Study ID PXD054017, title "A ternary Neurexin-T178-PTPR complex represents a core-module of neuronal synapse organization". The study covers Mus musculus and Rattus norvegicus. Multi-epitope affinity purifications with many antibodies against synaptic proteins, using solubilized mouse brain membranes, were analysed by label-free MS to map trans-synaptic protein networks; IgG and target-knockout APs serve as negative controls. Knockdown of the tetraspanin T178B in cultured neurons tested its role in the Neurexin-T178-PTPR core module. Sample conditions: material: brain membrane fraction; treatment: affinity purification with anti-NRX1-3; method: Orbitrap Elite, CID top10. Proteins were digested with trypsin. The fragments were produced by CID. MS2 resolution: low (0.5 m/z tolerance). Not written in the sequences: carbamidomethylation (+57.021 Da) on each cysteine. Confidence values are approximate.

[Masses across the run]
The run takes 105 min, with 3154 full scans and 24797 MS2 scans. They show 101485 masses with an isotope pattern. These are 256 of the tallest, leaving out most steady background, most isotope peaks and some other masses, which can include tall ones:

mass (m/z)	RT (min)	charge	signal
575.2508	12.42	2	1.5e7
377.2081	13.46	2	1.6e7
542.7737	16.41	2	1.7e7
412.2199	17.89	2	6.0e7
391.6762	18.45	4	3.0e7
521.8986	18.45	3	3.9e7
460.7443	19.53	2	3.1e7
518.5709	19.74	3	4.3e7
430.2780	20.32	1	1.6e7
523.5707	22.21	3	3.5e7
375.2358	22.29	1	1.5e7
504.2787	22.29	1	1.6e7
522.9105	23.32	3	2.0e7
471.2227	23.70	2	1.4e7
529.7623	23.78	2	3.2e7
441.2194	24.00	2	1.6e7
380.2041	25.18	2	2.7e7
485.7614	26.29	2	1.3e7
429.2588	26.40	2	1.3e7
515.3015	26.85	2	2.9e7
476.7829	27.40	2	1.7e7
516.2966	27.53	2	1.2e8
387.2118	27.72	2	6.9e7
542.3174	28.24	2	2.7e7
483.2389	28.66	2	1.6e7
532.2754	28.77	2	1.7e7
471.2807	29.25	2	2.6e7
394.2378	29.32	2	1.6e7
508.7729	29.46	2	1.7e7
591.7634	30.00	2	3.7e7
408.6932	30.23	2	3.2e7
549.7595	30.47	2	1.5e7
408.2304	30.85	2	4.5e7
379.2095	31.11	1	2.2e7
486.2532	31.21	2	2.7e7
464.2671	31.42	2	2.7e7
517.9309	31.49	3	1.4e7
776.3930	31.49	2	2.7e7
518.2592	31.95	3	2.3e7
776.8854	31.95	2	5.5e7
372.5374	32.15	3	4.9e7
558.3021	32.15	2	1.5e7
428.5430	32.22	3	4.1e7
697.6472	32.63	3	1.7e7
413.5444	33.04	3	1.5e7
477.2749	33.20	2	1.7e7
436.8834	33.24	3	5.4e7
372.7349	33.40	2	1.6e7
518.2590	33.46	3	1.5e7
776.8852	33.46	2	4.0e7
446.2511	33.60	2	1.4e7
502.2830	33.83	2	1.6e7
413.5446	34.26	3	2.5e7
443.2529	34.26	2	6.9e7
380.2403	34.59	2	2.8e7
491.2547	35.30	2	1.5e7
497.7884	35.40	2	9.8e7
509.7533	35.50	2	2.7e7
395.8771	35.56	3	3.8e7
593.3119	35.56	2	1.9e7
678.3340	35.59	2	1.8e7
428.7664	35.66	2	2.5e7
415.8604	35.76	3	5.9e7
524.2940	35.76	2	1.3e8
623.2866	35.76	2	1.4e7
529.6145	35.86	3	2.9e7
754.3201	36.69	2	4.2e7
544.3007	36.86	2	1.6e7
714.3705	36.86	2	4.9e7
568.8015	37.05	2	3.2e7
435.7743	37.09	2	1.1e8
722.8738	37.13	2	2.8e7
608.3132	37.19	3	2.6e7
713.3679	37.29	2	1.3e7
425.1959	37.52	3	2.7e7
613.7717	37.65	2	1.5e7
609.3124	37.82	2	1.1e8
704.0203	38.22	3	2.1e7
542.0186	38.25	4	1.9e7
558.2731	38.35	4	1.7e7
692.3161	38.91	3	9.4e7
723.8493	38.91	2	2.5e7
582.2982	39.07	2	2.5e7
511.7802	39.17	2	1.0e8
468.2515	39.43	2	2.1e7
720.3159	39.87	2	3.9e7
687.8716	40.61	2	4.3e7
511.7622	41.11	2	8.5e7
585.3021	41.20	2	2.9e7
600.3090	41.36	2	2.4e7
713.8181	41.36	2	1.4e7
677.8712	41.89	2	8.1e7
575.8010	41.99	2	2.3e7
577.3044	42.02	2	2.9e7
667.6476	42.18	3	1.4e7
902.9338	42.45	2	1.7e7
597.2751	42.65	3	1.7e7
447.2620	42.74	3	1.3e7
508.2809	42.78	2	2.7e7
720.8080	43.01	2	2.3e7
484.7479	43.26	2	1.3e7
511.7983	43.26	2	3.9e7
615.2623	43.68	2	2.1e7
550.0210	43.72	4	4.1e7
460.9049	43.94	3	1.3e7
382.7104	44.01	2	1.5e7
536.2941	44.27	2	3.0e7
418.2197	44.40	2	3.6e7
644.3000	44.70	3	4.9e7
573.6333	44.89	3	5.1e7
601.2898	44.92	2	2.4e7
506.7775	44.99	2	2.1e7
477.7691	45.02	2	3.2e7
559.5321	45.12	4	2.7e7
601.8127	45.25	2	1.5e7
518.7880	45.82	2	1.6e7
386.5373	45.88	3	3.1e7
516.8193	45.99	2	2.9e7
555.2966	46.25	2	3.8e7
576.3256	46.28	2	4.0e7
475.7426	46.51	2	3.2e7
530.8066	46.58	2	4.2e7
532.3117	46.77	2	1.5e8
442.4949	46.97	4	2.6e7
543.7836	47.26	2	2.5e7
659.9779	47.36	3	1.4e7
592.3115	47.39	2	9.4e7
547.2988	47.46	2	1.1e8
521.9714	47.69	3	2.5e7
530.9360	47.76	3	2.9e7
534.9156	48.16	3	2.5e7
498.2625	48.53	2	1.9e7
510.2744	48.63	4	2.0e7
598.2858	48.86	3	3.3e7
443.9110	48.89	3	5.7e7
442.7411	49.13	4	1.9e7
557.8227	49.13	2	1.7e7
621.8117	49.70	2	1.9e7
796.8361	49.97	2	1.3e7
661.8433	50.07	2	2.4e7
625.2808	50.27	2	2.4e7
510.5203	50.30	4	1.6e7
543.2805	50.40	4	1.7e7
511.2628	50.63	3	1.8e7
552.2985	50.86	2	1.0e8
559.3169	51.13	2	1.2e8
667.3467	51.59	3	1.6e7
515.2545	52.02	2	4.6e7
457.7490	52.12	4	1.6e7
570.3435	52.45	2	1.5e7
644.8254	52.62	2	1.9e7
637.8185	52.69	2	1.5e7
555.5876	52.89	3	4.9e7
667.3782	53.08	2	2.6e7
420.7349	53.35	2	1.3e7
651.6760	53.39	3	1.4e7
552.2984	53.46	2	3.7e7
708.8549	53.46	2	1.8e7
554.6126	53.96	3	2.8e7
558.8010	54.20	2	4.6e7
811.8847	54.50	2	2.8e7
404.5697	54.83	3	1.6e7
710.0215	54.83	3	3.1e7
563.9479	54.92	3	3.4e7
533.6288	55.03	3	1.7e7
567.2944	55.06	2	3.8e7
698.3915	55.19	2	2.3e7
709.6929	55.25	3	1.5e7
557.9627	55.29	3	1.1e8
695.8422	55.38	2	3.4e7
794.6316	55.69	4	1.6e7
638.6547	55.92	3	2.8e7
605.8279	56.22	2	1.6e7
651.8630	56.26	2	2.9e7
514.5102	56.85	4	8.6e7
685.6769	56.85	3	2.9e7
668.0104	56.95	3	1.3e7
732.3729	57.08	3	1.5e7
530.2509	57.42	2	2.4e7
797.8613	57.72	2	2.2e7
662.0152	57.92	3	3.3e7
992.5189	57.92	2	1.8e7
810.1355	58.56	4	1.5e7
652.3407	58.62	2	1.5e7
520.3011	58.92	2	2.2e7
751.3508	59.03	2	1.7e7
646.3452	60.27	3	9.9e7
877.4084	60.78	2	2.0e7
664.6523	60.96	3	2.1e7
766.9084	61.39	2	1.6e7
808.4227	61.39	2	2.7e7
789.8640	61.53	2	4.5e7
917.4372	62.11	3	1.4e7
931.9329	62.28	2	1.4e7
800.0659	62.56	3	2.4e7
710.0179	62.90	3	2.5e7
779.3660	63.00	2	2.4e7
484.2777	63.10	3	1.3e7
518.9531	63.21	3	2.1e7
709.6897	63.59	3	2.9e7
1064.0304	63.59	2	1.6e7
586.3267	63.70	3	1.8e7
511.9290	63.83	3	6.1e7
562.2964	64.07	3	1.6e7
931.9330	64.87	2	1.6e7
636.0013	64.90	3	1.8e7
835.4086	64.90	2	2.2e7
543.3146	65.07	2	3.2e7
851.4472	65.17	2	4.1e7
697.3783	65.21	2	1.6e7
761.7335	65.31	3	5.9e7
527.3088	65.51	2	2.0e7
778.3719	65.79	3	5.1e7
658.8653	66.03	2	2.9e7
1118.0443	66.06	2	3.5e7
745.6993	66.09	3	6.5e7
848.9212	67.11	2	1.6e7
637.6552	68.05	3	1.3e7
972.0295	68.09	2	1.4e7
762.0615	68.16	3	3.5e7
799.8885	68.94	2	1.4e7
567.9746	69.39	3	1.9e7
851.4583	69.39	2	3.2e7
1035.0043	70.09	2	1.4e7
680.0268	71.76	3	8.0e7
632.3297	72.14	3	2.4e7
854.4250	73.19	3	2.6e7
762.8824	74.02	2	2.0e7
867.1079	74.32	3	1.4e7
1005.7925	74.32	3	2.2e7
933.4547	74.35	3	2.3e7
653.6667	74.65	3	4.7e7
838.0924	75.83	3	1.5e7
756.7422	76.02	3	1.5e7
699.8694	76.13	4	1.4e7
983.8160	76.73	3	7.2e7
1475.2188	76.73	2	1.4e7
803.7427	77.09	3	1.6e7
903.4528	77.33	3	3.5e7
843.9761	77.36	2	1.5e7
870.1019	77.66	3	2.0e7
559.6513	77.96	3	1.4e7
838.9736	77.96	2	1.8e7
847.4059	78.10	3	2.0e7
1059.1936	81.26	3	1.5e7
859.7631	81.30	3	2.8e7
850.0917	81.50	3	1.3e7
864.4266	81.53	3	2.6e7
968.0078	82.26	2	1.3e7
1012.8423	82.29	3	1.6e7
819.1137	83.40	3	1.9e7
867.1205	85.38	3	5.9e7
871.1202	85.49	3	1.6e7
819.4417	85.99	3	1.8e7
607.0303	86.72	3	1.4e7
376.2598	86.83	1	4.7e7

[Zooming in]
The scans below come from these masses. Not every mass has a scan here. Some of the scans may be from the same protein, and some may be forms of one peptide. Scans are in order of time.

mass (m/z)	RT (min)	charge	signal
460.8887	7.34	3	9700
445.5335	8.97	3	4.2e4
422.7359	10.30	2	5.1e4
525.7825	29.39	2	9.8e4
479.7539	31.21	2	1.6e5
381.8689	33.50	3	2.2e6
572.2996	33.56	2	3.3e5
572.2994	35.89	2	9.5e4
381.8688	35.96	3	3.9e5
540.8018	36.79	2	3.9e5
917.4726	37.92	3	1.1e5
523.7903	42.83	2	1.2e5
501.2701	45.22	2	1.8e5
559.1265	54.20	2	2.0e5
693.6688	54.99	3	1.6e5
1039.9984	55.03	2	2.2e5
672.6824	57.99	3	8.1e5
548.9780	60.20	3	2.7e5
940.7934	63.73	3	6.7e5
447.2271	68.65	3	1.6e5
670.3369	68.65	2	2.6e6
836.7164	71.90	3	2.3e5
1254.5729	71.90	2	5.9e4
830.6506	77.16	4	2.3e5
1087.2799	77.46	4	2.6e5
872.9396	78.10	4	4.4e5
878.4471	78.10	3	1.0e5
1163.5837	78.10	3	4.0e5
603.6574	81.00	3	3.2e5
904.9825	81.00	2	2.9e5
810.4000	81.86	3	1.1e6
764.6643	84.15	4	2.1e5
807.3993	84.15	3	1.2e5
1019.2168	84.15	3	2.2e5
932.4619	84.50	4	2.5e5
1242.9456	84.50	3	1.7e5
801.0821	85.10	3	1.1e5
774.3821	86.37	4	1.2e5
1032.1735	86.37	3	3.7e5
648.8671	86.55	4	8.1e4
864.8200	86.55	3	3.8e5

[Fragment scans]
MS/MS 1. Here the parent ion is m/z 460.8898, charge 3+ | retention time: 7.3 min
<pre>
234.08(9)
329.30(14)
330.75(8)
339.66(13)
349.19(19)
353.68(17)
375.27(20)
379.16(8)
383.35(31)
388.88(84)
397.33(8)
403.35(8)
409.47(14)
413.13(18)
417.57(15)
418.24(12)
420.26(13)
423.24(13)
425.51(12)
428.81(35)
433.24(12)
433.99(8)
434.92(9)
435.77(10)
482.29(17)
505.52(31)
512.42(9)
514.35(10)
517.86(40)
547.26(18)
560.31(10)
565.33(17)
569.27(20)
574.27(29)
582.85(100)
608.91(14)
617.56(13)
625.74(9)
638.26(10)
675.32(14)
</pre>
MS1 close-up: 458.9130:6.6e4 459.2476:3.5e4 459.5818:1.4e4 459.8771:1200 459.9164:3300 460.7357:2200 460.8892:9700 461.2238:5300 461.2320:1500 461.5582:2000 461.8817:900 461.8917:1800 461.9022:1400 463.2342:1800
Annotated peaks:
y2	234.08
b6++	353.68
b10+++	383.35
y10+++	388.88
b7++	417.57
y4	418.24
b8++ or b4	482.29
y9++	514.35
b9++	517.86
y5	547.26
b5	569.27
y10++	582.85
y6	675.32
Hits:
1) SEHQSHQEAISK - 0.99

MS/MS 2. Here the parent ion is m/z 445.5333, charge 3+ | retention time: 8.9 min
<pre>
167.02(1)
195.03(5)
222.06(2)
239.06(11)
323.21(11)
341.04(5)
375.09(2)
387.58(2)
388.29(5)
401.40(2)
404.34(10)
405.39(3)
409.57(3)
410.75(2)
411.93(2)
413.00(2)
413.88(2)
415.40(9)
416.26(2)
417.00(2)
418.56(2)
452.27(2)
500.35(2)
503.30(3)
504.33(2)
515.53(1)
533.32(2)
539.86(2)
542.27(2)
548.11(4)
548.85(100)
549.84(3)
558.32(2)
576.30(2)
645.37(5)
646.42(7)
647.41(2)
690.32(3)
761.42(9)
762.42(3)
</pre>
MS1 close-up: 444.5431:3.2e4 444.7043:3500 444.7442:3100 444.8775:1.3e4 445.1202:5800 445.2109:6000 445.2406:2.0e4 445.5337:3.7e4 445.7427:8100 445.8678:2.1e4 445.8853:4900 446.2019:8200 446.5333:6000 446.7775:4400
Annotated peaks:
b2	239.06
y6++	323.21
y4	388.29
y10++	548.85
y6	645.37
b6	690.32
Hits:
1) THPCGHPCGGVR - 0.90

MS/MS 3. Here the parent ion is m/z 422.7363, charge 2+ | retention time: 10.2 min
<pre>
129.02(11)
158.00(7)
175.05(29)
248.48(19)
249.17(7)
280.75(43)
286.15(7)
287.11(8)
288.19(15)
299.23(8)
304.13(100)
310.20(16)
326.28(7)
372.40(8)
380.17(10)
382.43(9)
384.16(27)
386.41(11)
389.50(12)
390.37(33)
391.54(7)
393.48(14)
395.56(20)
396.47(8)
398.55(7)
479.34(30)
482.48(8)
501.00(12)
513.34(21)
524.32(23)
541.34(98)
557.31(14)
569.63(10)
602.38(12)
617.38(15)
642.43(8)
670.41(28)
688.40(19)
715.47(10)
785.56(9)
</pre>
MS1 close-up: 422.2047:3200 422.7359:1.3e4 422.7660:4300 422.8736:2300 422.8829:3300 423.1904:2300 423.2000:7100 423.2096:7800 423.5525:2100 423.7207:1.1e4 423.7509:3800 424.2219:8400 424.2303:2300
Annotated peaks:
y1-NH3	158.00
y1	175.05
y2-H2O	286.15
b3	299.23
y2	304.13
a5	513.34
b5-NH3	524.32
b5	541.34
y5	617.38
a6	642.43
b6	670.41
y6	688.40
Hits:
1) RAALEER - 0.75

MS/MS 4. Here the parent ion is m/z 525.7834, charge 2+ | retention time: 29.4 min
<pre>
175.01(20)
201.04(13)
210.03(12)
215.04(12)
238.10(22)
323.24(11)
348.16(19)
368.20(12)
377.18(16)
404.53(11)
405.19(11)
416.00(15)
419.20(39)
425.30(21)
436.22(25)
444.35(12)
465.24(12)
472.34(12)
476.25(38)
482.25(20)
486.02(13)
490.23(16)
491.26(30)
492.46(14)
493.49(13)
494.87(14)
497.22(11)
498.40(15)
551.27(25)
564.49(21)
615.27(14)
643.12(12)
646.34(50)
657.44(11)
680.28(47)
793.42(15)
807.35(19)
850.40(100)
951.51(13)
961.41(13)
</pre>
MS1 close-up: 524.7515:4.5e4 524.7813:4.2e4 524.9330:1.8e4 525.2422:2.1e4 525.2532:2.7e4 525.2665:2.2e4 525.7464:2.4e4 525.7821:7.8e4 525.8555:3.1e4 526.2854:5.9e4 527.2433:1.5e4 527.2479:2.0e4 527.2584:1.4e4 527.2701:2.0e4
Annotated peaks:
b2	201.04
y3	348.16
a4	377.18
b4	405.19
y4	419.20
y9++	476.25
b6-NH3	615.27
y6	646.34
y7	793.42
y8	850.40
y9	951.51
Hits:
1) VTGFQVANSK - 0.99

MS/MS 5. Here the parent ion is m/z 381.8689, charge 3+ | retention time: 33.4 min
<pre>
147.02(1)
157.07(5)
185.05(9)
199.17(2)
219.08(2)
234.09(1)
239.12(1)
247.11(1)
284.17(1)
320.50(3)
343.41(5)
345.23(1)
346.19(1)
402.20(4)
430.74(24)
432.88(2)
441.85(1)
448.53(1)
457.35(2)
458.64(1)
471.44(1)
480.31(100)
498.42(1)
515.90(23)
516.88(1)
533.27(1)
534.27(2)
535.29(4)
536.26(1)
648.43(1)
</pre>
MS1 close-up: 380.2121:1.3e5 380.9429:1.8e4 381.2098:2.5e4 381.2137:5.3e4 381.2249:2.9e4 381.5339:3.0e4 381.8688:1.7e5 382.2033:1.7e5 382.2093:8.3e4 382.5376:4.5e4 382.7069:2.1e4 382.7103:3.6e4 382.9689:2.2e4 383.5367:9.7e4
Annotated peaks:
b2	185.05
y7++	402.20
y8++	480.31
y9++	515.90
Hits:
1) LARGEEGQQR - 0.80

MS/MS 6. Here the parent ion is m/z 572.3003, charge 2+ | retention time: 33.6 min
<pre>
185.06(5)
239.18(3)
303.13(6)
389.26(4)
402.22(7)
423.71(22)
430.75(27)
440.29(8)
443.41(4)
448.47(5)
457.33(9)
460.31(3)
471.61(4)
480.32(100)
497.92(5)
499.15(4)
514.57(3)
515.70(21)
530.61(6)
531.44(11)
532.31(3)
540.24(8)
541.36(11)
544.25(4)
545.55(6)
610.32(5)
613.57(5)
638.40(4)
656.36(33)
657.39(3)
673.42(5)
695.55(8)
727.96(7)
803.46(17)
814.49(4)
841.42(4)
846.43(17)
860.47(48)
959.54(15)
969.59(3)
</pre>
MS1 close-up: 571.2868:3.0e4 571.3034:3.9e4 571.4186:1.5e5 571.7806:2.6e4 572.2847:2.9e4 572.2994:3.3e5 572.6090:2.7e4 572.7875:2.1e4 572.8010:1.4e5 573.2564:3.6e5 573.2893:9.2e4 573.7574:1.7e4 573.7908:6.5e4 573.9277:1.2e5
Annotated peaks:
b2	185.06
y2	303.13
y6++	402.22
y8++	480.32
y9++	515.70
y5-H2O	656.36
y6	803.46
b8	841.42
y8	959.54
b9	969.59
Hits:
1) LAGVEEELQR - 0.45
2) LARGEEGQQR - 0.30
The evidence is split between these peptides.

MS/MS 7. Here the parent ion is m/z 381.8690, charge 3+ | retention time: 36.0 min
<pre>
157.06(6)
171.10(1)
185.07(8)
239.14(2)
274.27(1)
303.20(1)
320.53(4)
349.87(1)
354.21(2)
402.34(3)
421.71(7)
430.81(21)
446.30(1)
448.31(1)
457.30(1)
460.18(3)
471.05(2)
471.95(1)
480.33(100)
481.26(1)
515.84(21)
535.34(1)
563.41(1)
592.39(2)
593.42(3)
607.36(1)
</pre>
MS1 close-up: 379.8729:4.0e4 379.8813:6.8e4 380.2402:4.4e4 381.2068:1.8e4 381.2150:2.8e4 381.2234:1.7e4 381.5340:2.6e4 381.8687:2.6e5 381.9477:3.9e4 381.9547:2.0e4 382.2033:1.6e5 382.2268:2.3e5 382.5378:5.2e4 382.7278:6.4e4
Annotated peaks:
b2	185.07
y7++	402.34
b8++	421.71
y3	430.81
y8++	480.33
y9++	515.84
Hits:
1) LARGEEGQQR - 0.98

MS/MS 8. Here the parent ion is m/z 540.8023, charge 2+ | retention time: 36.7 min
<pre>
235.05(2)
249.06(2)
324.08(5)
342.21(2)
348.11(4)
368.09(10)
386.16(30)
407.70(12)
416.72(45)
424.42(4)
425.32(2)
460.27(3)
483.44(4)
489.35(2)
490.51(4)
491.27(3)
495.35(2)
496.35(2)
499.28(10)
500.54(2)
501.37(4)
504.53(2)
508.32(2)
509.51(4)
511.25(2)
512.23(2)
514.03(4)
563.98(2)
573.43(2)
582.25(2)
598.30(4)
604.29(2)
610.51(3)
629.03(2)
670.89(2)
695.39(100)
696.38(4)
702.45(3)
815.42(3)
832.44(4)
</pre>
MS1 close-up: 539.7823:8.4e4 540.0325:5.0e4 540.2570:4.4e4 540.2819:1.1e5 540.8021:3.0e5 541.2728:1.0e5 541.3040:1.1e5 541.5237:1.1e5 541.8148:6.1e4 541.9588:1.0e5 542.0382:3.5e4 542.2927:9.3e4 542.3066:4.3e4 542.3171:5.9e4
Annotated peaks:
b2	249.06
b3-H2O	368.09
b3	386.16
y7-H2O++	407.70
y7++	416.72
y4	499.28
b5	582.25
y5	598.30
y6	695.39
y6 M+1	696.38
y7-NH3	815.42
y7	832.44
Hits:
1) TFHPVPNLR - 0.99

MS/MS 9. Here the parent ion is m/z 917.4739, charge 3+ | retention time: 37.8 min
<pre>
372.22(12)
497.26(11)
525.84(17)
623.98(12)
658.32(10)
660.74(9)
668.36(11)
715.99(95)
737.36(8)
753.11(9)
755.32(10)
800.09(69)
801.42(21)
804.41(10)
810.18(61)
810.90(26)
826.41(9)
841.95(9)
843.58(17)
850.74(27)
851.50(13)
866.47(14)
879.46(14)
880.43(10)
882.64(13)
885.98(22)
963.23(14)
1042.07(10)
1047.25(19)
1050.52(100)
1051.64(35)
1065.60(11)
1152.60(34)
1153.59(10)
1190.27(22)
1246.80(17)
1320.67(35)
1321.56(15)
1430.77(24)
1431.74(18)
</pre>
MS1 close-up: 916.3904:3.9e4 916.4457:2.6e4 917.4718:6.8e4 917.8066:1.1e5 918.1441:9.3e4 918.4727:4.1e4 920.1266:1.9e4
Annotated peaks:
y3	372.22
y10++	525.84
y12++	623.98
b6	658.32
b14++	660.74
y6	668.36
y14++	715.99
b7-H2O	737.36
b16++	753.11
b7	755.32
y16++	800.09
b17++	801.42
b8	826.41
b18-H2O++	841.95
y17++	843.58
b18++	850.74
y8	866.47
b9-H2O or y18++	879.46
y20++	963.23
b22++	1042.07
y22++	1047.25
y10	1050.52
y10 M+1	1051.64
b11	1065.60
b12	1152.60
b12 M+1	1153.59
b25++	1190.27
y12	1246.80
b14	1320.67
b14 M+1	1321.56
y14	1430.77
y14 M+1	1431.74
Hits:
1) AAEEKEPAAPASPAPSPVPSPTPAQPQK - 0.90

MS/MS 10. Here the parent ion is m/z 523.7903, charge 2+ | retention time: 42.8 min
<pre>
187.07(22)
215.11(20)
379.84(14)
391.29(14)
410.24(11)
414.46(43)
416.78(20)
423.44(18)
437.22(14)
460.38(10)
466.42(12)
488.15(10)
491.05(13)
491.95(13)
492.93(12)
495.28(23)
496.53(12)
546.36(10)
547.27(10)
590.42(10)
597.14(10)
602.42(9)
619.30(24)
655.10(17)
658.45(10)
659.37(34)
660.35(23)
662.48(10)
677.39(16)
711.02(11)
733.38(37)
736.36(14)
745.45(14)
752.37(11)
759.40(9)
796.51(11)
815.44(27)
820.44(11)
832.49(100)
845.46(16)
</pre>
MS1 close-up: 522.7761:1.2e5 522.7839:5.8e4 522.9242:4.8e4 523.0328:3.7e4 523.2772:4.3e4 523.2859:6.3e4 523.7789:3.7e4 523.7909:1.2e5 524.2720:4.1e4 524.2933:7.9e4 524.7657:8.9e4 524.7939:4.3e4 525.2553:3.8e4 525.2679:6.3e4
Annotated peaks: nothing assigned
Hits: none found

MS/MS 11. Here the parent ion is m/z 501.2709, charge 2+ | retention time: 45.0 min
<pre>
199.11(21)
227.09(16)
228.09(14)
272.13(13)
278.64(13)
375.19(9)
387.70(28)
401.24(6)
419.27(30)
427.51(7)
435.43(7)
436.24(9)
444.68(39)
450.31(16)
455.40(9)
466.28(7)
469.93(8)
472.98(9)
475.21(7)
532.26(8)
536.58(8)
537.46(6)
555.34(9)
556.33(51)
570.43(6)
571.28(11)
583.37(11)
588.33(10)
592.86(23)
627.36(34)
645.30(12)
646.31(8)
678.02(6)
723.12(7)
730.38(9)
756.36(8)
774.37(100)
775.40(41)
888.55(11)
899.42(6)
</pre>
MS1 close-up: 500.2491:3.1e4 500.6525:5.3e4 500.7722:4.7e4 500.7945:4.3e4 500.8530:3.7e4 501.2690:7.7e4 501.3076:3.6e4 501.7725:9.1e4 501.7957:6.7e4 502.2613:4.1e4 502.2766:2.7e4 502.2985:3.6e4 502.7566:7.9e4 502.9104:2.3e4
Annotated peaks:
y2	272.13
y4++	278.64
b3	375.19
y6++	387.70
y3-H2O	401.24
y3	419.27
y7++	444.68
a5	555.34
y4	556.33
b5	583.37
y5	627.36
b6	730.38
y6-H2O	756.36
y6	774.37
y6 M+1	775.40
y7	888.55
Hits:
1) INFAHFPR - 0.99

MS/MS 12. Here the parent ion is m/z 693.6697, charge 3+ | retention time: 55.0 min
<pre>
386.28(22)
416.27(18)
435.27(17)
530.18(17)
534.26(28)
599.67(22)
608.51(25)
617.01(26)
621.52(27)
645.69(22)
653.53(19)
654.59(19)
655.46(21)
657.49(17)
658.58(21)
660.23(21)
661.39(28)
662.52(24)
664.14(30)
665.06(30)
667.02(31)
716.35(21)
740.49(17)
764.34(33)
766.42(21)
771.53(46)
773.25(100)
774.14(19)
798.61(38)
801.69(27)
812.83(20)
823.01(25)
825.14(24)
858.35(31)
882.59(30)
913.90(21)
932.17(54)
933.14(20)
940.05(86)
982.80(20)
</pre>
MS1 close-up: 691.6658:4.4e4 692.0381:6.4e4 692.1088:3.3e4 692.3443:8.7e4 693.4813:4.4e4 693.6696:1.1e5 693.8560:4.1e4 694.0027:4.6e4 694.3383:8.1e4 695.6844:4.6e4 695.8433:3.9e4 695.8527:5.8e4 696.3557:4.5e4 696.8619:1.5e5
Annotated peaks:
y7++	386.28
b4	435.27
b5	534.26
b6	621.52
y6-NH3	657.49
b7-H2O	716.35
y7	771.53
y14++	773.25
y15++	823.01
y8 or y16++	858.35
Hits:
1) AYEAVSIEQDDSPSLELGR - 0.90

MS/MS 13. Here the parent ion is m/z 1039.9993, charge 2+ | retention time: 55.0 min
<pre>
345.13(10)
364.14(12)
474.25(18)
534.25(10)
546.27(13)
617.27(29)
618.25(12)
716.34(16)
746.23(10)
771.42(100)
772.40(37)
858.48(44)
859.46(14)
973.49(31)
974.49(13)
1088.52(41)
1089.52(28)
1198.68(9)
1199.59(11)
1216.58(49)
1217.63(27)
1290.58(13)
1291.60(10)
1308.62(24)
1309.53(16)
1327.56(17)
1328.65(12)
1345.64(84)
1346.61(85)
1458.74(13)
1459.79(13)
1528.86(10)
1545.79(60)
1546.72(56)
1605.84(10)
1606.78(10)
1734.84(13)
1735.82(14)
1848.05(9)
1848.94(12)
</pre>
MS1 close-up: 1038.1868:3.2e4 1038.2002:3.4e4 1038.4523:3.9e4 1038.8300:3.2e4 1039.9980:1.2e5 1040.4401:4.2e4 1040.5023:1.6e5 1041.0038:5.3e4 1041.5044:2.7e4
Annotated peaks:
y3	345.13
b3	364.14
y4	474.25
b5	534.25
b7-H2O	716.34
y7	771.42
y7 M+1	772.40
y8	858.48
y8 M+1	859.46
y9	973.49
y10	1088.52
y11-NH3	1199.59
y11	1216.58
y11 M+1	1217.63
b12-H2O	1290.58
b12-H2O M+1	1291.60
b12	1308.62
b12 M+1	1309.53
y12-H2O	1327.56
y12	1345.64
y12 M+1	1346.61
y13	1458.74
y13 M+1	1459.79
y14	1545.79
y14 M+1	1546.72
b15	1605.84
b15 M+1	1606.78
b16	1734.84
b16 M+1	1735.82
Hits:
1) AYEAVSIEQDDSPSLELGR - 0.99

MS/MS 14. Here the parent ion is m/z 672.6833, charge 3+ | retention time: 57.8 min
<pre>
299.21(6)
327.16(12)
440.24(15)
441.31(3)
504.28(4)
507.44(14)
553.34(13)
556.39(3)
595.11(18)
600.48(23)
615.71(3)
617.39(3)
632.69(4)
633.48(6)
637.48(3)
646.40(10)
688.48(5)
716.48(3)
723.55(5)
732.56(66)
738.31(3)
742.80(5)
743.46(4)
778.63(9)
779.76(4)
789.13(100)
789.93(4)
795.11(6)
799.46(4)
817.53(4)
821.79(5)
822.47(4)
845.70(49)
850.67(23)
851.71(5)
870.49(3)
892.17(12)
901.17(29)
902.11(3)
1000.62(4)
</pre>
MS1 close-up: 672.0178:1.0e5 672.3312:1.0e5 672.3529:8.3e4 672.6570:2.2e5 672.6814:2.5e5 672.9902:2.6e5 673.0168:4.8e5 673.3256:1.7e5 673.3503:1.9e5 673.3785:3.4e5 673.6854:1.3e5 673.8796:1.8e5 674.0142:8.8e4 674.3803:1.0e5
Annotated peaks: nothing assigned
Hits: unknown

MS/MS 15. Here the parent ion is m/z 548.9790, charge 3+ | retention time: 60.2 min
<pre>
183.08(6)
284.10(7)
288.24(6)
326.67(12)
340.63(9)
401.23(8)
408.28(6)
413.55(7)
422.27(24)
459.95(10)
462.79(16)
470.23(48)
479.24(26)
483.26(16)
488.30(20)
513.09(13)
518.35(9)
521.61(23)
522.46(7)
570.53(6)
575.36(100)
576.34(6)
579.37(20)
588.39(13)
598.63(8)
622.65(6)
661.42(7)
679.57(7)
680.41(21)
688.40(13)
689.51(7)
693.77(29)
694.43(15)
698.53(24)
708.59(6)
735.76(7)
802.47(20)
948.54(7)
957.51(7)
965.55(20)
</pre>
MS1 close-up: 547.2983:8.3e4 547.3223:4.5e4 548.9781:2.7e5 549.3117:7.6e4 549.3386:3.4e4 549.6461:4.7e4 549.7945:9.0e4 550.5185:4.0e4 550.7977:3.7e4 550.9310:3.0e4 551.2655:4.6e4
Annotated peaks:
b5++	284.10
y2	288.24
b6++	340.63
y3	401.23
b7++	422.27
b4	470.23
b8++	479.24
y8++	483.26
y4	488.30
y5	575.36
y5 M+1	576.34
b10++ or y10-H2O++	579.37
y10++	588.39
b12++	679.57
b6	680.41
y6	688.40
y6 M+1	689.51
y7	802.47
y8-NH3	948.54
b8	957.51
y8	965.55
Hits:
1) RQGQPIYNISSLLR - 0.99

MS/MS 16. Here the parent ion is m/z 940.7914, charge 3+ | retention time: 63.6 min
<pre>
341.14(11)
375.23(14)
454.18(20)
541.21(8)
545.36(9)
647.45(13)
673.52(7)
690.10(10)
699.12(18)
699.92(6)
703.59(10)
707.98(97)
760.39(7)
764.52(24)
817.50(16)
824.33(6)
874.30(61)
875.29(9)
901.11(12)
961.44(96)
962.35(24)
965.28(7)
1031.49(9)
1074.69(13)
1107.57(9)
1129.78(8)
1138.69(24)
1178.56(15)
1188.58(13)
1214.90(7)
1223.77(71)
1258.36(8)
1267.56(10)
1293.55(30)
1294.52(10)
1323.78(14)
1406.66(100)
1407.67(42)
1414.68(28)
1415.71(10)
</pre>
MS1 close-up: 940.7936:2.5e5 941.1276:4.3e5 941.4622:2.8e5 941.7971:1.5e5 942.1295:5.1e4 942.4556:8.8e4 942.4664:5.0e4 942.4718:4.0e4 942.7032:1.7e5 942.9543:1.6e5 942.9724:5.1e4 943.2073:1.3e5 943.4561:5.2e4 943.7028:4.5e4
Annotated peaks:
y3	375.23
y5	545.36
b11++	647.45
y6	673.52
y14++	707.98
y7	760.39
y15++	764.52
y8	817.50
b15++ or y9	874.30
y10	961.44
y10 M+1	962.35
b20++ or y11	1074.69
b9	1107.57
b21-H2O++	1129.78
b21++	1138.69
b10	1178.56
y12	1188.58
b23++	1223.77
b24-H2O++	1258.36
b24++	1267.56
b11	1293.55
b11 M+1	1294.52
b25++	1323.78
b12	1406.66
b12 M+1	1407.67
y14	1414.68
y14 M+1	1415.71
Hits:
1) IVYCESHAFADIPENISGGSQGLSLR - 0.99

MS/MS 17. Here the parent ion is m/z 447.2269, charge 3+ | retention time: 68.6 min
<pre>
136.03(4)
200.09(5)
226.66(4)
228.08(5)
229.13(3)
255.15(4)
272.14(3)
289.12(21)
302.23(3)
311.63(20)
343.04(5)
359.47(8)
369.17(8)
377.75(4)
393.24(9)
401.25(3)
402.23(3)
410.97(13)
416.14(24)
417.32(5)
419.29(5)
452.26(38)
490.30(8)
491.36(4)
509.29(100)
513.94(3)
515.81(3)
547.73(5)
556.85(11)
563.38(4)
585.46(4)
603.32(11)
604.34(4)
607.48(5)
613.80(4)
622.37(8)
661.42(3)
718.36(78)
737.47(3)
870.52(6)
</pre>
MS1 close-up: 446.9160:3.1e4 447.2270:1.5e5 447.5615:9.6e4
Annotated peaks:
Y immonium	136.03
a2	200.09
y3++	226.66
b2	228.08
y4++	255.15
y2-NH3	272.14
y2	289.12
b5++	302.23
y5++	311.63
b3	343.04
y6++	369.17
b7++	416.14
y3	452.26
b4	490.30
y4	509.29
y9++	556.85
b5	603.32
y5	622.37
b6	718.36
y6	737.47
b8-H2O	870.52
Hits:
1) NLDFLDLGYNR - 0.99

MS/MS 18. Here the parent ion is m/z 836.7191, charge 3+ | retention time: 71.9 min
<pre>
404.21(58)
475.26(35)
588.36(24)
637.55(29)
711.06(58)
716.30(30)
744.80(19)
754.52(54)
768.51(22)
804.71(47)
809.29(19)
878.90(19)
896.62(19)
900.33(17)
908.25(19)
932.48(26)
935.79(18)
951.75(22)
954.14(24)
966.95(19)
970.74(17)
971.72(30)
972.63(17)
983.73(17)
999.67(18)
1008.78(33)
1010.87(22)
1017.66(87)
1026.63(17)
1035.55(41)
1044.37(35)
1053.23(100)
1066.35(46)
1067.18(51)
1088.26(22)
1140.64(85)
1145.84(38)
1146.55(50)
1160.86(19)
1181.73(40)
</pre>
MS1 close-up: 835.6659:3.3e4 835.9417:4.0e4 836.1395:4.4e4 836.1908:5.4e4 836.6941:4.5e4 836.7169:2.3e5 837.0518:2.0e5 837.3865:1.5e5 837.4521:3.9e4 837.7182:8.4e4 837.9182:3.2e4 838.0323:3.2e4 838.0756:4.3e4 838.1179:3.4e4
Annotated peaks:
y3	404.21
y4	475.26
y5	588.36
y11++	637.55
y12++	711.06
y6	716.30
y13++	754.52
b15++	768.51
y14++	804.71
y15++	878.90
b9	900.33
y16++	935.79
y17++	971.72
b19++	1017.66
b20++	1053.23
b21++	1145.84
y21++	1160.86
b22++	1181.73
Hits:
1) TSSSGFADFTSFGNEEQQLAWAK - 0.99

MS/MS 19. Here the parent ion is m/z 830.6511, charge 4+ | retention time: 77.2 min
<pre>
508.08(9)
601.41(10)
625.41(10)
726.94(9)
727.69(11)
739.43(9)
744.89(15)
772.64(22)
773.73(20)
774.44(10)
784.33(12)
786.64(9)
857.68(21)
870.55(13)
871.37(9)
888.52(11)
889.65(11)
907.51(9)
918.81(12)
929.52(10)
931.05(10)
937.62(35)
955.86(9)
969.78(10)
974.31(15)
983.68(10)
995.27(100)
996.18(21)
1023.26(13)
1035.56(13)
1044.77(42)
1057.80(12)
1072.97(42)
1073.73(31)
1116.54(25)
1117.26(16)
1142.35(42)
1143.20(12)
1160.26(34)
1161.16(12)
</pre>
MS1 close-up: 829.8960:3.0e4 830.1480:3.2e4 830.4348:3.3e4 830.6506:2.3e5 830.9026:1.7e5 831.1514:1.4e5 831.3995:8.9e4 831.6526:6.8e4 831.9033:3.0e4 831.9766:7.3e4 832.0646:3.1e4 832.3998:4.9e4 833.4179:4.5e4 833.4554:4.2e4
Annotated peaks:
b6	601.41
y17+++	625.41
y21+++	744.89
y16++	857.68
b9	888.52
y27+++	931.05
y17++	937.62
y18++	995.27
y30+++ or y19-H2O++	1035.56
y19++	1044.77
y20++	1072.97
y21++	1116.54
y22++	1160.26
Hits:
1) TDALEASSLLSSGVDCGLEEASLHSSFNLGPR - 0.90

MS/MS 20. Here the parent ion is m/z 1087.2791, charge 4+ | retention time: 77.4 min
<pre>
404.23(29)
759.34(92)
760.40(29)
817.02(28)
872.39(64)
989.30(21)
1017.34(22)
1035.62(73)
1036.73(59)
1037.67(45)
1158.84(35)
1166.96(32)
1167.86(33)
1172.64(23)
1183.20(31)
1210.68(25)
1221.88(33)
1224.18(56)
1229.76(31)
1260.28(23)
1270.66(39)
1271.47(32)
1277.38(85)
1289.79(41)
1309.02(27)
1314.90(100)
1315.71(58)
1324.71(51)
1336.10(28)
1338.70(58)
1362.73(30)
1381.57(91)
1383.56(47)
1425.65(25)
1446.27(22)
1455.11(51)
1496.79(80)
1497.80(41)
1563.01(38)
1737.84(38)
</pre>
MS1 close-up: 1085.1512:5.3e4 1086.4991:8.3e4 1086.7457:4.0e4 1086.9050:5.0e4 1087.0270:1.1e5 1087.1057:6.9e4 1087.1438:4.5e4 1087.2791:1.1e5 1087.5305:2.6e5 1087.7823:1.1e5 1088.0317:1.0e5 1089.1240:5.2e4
Annotated peaks:
y4	404.23
y7	759.34
y7 M+1	760.40
y8	872.39
y9	1035.62
y9 M+1	1036.73
y11	1221.88
b12	1270.66
b12 M+1	1271.47
b25++	1381.57
b13	1383.56
y25++	1425.65
b26-H2O++	1446.27
b26++	1455.11
b14	1496.79
b14 M+1	1497.80
b28++	1563.01
b31++	1737.84
Hits:
1) ISPETLEQDGTVLLPDCHTEGQN[Deamidated]ILFTDGEYINQIAASR - 0.50
2) ISPETLEQDGTVLLPDCHTEGQ[Deamidated]NILFTDGEYINQIAASR - 0.20
Localization is not certain.

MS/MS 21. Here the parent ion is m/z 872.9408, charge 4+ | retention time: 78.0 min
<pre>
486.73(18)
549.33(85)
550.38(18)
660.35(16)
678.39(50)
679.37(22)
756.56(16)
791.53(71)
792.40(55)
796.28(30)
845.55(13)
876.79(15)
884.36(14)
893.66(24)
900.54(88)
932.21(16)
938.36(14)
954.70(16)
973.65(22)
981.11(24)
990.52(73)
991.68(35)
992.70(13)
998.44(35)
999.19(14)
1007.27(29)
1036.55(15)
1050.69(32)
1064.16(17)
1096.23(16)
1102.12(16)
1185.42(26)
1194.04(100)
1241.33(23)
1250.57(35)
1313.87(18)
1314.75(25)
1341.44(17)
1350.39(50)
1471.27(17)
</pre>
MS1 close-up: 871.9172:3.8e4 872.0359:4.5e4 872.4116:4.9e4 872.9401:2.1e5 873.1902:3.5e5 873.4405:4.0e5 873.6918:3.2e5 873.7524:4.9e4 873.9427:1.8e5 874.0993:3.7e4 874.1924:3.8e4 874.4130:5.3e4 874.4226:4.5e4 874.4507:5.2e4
Annotated peaks:
y5	549.33
y5 M+1	550.38
y6-H2O	660.35
y6	678.39
y6 M+1	679.37
y7	791.53
y8-NH3	845.55
y9	990.52
y9 M+1	991.68
b18++	1007.27
b19++	1050.69
b22++	1194.04
b23-H2O++	1241.33
b23++	1250.57
Hits:
1) SVSQGLTWTWSSLHTLDLSGNDIQAIEPGTFK - 0.90

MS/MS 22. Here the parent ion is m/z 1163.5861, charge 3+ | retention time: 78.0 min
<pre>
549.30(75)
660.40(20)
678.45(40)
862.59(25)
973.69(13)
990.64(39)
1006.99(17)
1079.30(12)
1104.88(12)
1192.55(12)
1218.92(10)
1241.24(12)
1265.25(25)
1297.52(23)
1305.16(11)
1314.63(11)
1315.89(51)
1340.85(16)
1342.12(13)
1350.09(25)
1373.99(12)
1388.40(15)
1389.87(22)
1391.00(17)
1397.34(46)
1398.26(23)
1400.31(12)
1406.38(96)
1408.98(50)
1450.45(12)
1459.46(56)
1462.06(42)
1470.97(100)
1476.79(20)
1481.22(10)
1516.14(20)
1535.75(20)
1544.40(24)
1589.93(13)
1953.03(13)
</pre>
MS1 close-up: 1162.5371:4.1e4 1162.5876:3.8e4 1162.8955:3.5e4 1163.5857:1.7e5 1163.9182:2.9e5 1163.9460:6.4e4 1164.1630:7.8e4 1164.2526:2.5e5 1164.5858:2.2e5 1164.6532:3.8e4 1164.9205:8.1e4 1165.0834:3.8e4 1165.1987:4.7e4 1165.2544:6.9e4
The same neutral mass as scan 21, in a different charge state and at about the same time. Shared peaks include scan 21's b18++, y5, y6 and y9.
Annotated peaks:
y5	549.30
y6-H2O	660.40
y6	678.45
y8	862.59
y9	990.64
b18++	1006.99
b20++	1079.30
y11	1218.92
b23-H2O++	1241.24
y23++	1265.25
b24-H2O++	1305.16
b24++ or y12-H2O	1314.63
y24++	1315.89
b25-H2O++	1340.85
b25++	1350.09
y13	1389.87
y13 M+1	1391.00
b26-H2O++	1397.34
b26++	1406.38
y25++	1408.98
y26-H2O++	1450.45
y26++	1459.46
b27-H2O++	1462.06
b27++	1470.97
y14	1476.79
y27++	1516.14
y28++	1544.40
y15	1589.93
Hits:
1) SVSQGLTWTWSSLHTLDLSGNDIQAIEPGTFK - 0.99

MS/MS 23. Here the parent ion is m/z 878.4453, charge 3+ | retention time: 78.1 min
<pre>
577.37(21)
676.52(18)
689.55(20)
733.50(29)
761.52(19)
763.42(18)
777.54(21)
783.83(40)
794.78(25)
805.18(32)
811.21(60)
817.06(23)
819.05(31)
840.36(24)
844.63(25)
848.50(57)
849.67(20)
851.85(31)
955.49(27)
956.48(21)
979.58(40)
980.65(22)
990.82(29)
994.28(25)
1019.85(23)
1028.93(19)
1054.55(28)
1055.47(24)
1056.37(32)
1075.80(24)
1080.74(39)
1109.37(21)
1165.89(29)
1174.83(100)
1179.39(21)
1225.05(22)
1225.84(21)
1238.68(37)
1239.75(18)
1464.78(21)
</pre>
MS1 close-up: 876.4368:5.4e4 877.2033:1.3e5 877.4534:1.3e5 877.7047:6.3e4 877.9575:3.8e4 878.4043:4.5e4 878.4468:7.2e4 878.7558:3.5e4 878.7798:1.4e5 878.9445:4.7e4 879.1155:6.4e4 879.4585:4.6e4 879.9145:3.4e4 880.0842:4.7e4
Annotated peaks:
y5	577.37
y6	676.52
b13-H2O++	689.55
y7	733.50
b15++	777.54
y22+++	783.83
y15++	794.78
b16-H2O++	819.05
y8	848.50
y8 M+1	849.67
y16++	851.85
y9	979.58
y9 M+1	980.65
y19++	994.28
b20++	1028.93
y20++	1075.80
y10	1080.74
y22++	1174.83
y23++	1225.05
y12	1238.68
y12 M+1	1239.75
b14-H2O	1464.78
Hits:
1) LATPTYGDLNHLVSATMS[Formyl]GVTTSLR - 0.85

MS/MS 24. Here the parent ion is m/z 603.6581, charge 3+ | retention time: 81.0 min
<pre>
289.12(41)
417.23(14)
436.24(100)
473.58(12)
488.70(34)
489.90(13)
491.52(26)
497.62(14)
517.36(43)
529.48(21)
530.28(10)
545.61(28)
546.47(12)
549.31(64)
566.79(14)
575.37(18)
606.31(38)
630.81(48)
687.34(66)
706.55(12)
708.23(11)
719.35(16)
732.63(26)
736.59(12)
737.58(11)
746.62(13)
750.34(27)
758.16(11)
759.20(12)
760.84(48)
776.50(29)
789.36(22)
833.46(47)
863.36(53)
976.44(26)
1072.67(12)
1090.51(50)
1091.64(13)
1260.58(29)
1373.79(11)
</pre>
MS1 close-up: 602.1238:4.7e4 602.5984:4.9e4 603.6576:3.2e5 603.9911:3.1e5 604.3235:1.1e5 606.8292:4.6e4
Annotated peaks:
y3	289.12
y9++	417.23
y4	436.24
y10++	473.58
b9++	488.70
b10++	517.36
b11++	545.61
y5	549.31
y6	606.31
b13++	630.81
b14++	687.34
y7	719.35
b7	750.34
b15++	760.84
y8	776.50
b16++	789.36
y9	833.46
b8	863.36
b9	976.44
b11	1090.51
b11 M+1	1091.64
b13	1260.58
b14	1373.79
Hits:
1) FSADTDILLGGLGLFGGR - 0.99

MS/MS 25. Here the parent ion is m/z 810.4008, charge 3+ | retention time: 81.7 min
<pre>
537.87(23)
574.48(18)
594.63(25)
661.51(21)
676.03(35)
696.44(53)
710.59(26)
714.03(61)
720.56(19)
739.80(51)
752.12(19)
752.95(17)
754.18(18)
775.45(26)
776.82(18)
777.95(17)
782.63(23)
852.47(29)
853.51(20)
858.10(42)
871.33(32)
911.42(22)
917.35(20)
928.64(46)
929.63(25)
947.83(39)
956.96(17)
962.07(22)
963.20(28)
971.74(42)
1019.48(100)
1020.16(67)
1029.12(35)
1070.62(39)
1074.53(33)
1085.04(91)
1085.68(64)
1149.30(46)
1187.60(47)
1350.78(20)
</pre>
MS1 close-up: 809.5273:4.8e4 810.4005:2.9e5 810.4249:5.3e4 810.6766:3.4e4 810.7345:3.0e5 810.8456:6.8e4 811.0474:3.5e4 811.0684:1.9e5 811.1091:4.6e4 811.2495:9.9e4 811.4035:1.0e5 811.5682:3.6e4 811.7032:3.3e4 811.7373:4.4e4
Annotated peaks: nothing assigned
Hits: unknown

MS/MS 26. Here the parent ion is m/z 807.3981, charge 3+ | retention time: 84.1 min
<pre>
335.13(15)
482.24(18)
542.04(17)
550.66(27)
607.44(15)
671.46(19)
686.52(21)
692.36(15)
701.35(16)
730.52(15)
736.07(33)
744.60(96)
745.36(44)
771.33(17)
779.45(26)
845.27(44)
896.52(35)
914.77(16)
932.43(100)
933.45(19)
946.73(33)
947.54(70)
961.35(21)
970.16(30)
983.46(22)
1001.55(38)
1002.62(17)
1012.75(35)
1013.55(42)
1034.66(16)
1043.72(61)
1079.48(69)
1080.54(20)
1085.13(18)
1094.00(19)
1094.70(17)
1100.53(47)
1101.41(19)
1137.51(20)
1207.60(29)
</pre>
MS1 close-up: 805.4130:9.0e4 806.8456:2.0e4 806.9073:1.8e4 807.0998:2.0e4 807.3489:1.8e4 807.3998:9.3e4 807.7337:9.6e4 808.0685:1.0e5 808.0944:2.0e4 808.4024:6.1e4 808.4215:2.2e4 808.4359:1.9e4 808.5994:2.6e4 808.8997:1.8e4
Annotated peaks:
y3	335.13
y4	482.24
b10++	550.66
b11++	607.44
b12++	671.46
b6	701.35
b13-H2O++	736.07
b14-H2O++	779.45
y7	845.27
b16++	896.52
y8	932.43
y8 M+1	933.45
b17++	970.16
b9-H2O	983.46
b9	1001.55
b9 M+1	1002.62
b18-H2O++	1034.66
b18++	1043.72
y9	1079.48
y9 M+1	1080.54
b19-H2O++	1085.13
b19++	1094.00
b10	1100.53
b10 M+1	1101.41
b20++	1137.51
y10	1207.60
Hits:
1) DLHSTFNSVVLQFSTDFFTSK - 0.99

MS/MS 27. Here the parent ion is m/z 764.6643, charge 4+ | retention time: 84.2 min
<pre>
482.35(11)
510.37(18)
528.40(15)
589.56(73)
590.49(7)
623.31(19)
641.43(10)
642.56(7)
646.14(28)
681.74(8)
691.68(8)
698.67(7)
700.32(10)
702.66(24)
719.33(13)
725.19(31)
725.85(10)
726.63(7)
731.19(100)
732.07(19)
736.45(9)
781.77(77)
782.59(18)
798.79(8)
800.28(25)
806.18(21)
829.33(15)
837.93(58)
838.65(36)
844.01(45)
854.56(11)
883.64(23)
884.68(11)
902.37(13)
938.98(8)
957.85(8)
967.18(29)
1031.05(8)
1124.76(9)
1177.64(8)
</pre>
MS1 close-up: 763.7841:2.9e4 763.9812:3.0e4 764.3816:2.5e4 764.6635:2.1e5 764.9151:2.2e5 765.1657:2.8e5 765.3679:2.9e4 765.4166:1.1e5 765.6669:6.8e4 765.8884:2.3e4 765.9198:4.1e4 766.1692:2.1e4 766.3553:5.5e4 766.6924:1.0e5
Annotated peaks:
b5-H2O	510.37
b5	528.40
y12++	589.56
b6	641.43
y13++	646.14
y7	700.32
y14++	702.66
y21+++	725.19
y15++	731.19
b7-H2O	736.45
y16++	781.77
b14++	798.79
y23+++	806.18
y17++	837.93
b8 or b16++	883.64
y18++	902.37
y27+++	938.98
b10	1124.76
y12	1177.64
Hits:
1) ELEGVILELQEQLTGLIPGDHAPLAQGSK - 0.90

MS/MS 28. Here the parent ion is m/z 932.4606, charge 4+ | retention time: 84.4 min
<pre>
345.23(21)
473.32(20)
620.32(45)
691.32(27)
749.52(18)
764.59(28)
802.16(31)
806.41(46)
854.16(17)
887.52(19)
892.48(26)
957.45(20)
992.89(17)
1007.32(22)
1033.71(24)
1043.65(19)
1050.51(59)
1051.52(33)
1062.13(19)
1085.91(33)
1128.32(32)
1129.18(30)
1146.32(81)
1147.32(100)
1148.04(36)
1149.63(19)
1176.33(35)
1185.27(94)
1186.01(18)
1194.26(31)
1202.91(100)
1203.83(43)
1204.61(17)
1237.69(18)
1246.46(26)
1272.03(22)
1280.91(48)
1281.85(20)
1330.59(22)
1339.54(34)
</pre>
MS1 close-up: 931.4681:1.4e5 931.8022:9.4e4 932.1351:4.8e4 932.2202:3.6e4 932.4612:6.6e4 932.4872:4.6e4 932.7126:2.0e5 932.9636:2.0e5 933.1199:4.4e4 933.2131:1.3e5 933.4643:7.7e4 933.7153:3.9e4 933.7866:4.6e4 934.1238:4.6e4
Annotated peaks:
y3	345.23
y4	473.32
y5	620.32
y6	691.32
y7	806.41
b17++	1007.32
y9	1050.51
y9 M+1	1051.52
b19++	1146.32
y10	1149.63
y30+++	1176.33
b20++	1202.91
b21++	1246.46
b23-H2O++ or b23-NH3++	1330.59
b23++	1339.54
Hits:
1) SNQFAGLNQLIWLYLDHNYISSVDEDAFQGIR - 0.90

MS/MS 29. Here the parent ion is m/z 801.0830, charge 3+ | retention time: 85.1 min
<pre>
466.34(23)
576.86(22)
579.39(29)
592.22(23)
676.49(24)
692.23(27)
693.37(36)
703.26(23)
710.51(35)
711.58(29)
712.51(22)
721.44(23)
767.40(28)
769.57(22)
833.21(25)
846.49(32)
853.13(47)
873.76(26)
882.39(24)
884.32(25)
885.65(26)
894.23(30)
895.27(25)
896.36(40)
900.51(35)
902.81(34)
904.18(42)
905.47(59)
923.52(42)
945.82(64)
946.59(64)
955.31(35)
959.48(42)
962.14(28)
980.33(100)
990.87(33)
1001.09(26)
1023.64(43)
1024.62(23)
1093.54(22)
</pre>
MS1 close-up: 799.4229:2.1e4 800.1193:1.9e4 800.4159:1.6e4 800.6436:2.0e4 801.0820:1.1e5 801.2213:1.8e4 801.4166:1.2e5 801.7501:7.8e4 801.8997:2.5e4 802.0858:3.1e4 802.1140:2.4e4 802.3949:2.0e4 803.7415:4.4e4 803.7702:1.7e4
Annotated peaks:
b4-H2O	466.34
b5-H2O	579.39
y4	592.22
y5-H2O	703.26
b6	710.51
y5	721.44
b7 or y13++	767.40
y15++	846.49
y16++	902.81
b17++	905.47
y7	923.52
y17++	959.48
y8	980.33
y9	1093.54
Hits:
1) EQLILLGTLVDLLGDSEQECR - 0.90

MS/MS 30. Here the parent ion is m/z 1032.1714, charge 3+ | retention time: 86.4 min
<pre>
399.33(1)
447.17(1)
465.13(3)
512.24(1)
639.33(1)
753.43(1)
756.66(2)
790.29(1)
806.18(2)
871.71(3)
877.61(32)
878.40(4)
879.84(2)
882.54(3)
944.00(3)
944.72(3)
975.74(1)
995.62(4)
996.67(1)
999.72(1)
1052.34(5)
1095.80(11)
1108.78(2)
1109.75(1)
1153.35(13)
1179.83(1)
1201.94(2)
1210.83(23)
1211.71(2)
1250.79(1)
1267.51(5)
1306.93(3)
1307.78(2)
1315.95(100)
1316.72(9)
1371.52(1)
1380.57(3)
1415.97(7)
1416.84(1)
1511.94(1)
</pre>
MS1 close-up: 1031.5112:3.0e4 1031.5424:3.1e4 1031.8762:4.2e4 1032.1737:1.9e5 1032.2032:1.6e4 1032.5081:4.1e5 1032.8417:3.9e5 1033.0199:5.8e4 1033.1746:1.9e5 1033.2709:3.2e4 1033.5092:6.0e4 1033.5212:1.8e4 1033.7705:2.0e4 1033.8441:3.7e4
Annotated peaks:
b4	465.13
y13++	756.66
y14++	806.18
y23+++	877.61
y15++	879.84
y7	882.54
y16++	944.00
y8	995.62
y8 M+1	996.67
y18++	1052.34
y19++	1095.80
y20++	1153.35
y21++	1210.83
y22++	1267.51
y23-H2O++	1306.93
y23++	1315.95
y24++	1380.57
y25++	1415.97
y13	1511.94
Hits:
1) YTAEPIDDSSEEFVNFAAILEQILSHR - 0.99

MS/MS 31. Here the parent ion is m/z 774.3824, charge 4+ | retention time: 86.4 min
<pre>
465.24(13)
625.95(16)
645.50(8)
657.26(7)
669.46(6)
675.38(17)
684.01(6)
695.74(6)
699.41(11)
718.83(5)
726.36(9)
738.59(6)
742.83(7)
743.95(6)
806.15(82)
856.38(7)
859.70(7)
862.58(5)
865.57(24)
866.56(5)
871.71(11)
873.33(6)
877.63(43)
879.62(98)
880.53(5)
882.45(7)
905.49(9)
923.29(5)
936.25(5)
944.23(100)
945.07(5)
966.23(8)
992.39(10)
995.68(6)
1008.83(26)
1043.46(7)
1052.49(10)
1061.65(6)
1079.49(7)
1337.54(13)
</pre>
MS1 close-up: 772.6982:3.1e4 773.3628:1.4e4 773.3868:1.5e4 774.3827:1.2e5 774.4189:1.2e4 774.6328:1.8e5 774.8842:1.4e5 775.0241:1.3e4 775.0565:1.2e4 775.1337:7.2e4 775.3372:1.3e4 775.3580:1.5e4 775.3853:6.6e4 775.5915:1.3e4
Same neutral mass as scan 30, in a different charge state and at about the same time. Shared peaks include scan 30's b4, y7, y8, y14++, y15++, y16++, y18++ and y23+++.
Annotated peaks:
b4	465.24
y11++	625.95
b6-H2O	657.26
b6	675.38
y12++	699.41
b13++	742.83
y14++	806.15
y7-NH3	865.57
y7-NH3 M+1	866.56
y23+++	877.63
y15++	879.62
y7	882.45
b8	905.49
y16++	944.23
b9	992.39
y8	995.68
y17++	1008.83
y18++	1052.49
b10	1079.49
b12	1337.54
Hits:
1) YTAEPIDDSSEEFVNFAAILEQILSHR - 0.90

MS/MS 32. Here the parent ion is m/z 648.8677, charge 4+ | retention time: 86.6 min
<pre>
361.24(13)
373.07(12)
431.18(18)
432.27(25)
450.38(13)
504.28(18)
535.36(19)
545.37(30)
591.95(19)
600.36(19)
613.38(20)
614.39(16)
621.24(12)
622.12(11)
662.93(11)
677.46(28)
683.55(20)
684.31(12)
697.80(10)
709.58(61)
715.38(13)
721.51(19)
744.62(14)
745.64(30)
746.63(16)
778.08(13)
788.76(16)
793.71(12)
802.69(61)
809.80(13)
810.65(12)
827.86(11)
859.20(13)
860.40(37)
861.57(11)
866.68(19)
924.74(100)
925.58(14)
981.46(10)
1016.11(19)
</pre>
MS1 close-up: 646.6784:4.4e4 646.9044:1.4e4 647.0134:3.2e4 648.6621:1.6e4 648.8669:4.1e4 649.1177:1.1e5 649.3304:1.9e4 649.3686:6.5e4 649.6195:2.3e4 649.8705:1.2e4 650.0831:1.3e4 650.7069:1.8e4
Annotated peaks:
y3	361.24
y4	432.27
y5	545.37
b11++	600.36
y12++	697.80
b13++	709.58
y7	745.64
y7 M+1	746.63
b14++	802.69
y8	860.40
y8 M+1	861.57
b16++	924.74
b17++	981.46
Hits:
1) SPLPLTLQHLVAFWEDISLATIK - 0.90

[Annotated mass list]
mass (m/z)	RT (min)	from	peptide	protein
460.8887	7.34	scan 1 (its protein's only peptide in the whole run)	SEHQSHQEAISK	Jakmip2 (rests on one peptide)
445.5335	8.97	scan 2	THPCGHPCGGVR	Mycbp2
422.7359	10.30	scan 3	RAALEER (uncertain)	Map7d1, if the peptide is right
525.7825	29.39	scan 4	VTGFQVANSK	Csmd2
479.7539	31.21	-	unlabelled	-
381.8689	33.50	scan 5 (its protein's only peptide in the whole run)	LARGEEGQQR (uncertain)	Tnk2, if the peptide is right (rests on one peptide)
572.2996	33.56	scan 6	LAGVEEELQR (only a guess)	-
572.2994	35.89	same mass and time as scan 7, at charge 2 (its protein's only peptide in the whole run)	LARGEEGQQR	Tnk2 (rests on one peptide)
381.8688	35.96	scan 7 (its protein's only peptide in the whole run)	LARGEEGQQR	Tnk2 (rests on one peptide)
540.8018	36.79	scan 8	TFHPVPNLR	Lrrtm4
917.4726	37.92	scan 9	AAEEKEPAAPASPAPSPVPSPTPAQPQK	Map7d1
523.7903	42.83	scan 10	unlabelled	-
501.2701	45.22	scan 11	INFAHFPR	Lrrtm4
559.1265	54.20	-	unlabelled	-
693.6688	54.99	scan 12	AYEAVSIEQDDSPSLELGR	Lrrtm4
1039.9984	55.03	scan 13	AYEAVSIEQDDSPSLELGR	Lrrtm4
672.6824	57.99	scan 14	unlabelled	-
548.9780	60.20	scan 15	RQGQPIYNISSLLR	Snph
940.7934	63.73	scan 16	IVYCESHAFADIPENISGGSQGLSLR	Lrrtm4
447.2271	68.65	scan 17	NLDFLDLGYNR	Lrrtm4
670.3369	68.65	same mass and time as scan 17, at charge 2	NLDFLDLGYNR	Lrrtm4
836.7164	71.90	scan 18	TSSSGFADFTSFGNEEQQLAWAK	Eps15l1
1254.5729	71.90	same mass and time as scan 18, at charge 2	TSSSGFADFTSFGNEEQQLAWAK	Eps15l1
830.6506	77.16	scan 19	TDALEASSLLSSGVDCGLEEASLHSSFNLGPR	Snph
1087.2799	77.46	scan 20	ISPETLEQDGTVLLPDCHTEGQN[Deamidated]ILFTDGEYINQIAASR (uncertain)	Mycbp2, if the peptide is right
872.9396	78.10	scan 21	SVSQGLTWTWSSLHTLDLSGNDIQAIEPGTFK	Lrrtm4
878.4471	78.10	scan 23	LATPTYGDLNHLVSATMS[Formyl]GVTTSLR	Tubb3
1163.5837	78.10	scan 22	SVSQGLTWTWSSLHTLDLSGNDIQAIEPGTFK	Lrrtm4
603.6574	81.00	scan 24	FSADTDILLGGLGLFGGR	Mycbp2
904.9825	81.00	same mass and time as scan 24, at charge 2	FSADTDILLGGLGLFGGR	Mycbp2
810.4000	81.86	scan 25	unlabelled	-
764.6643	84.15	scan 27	ELEGVILELQEQLTGLIPGDHAPLAQGSK	Rundc3a
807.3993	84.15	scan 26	DLHSTFNSVVLQFSTDFFTSK	Csmd2
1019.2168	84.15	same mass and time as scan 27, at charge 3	ELEGVILELQEQLTGLIPGDHAPLAQGSK	Rundc3a
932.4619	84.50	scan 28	SNQFAGLNQLIWLYLDHNYISSVDEDAFQGIR	Lrrtm4
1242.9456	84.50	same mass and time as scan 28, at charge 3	SNQFAGLNQLIWLYLDHNYISSVDEDAFQGIR	Lrrtm4
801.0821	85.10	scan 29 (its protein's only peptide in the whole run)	EQLILLGTLVDLLGDSEQECR	Ctc1 (rests on one peptide)
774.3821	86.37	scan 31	YTAEPIDDSSEEFVNFAAILEQILSHR	Rundc3a
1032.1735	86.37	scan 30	YTAEPIDDSSEEFVNFAAILEQILSHR	Rundc3a
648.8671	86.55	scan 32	SPLPLTLQHLVAFWEDISLATIK	Mycbp2
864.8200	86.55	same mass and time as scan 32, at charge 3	SPLPLTLQHLVAFWEDISLATIK	Mycbp2

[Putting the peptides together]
- Scans 2, 24 and 32: 3 peptides of E3 ubiquitin-protein ligase MYCBP2 (Mycbp2, Q7TPH6). These scans cover residues 1256-1273, 3226-3248 and 4461-4472 of its 4749 residues. Scan 20 may belong here too.
- Scans 4 and 26: 2 peptides of CUB and Sushi multiple domains 2 (Csmd2, V9GX34). These scans cover residues 1395-1415 and 3420-3429 of its 3611 residues.
- Scans 8, 11, 12, 13, 16, 17, 21, 22 and 28: 7 peptides of Leucine-rich repeat transmembrane neuronal protein 4 (Lrrtm4, Q80XG9). These scans cover residues 44-69, 78-109, 128-136, 182-192, 220-227, 243-274 and 549-567 of its 590 residues.
- Scans 15 and 19: 2 peptides of Syntaphilin (Snph, Q80U23). These scans cover residues 255-286 and 451-464 of its 495 residues.
- Scans 27, 30 and 31: 2 peptides of RUN domain-containing protein 3A (Rundc3a, O08576). These scans cover residues 46-72 and 306-334 of its 446 residues.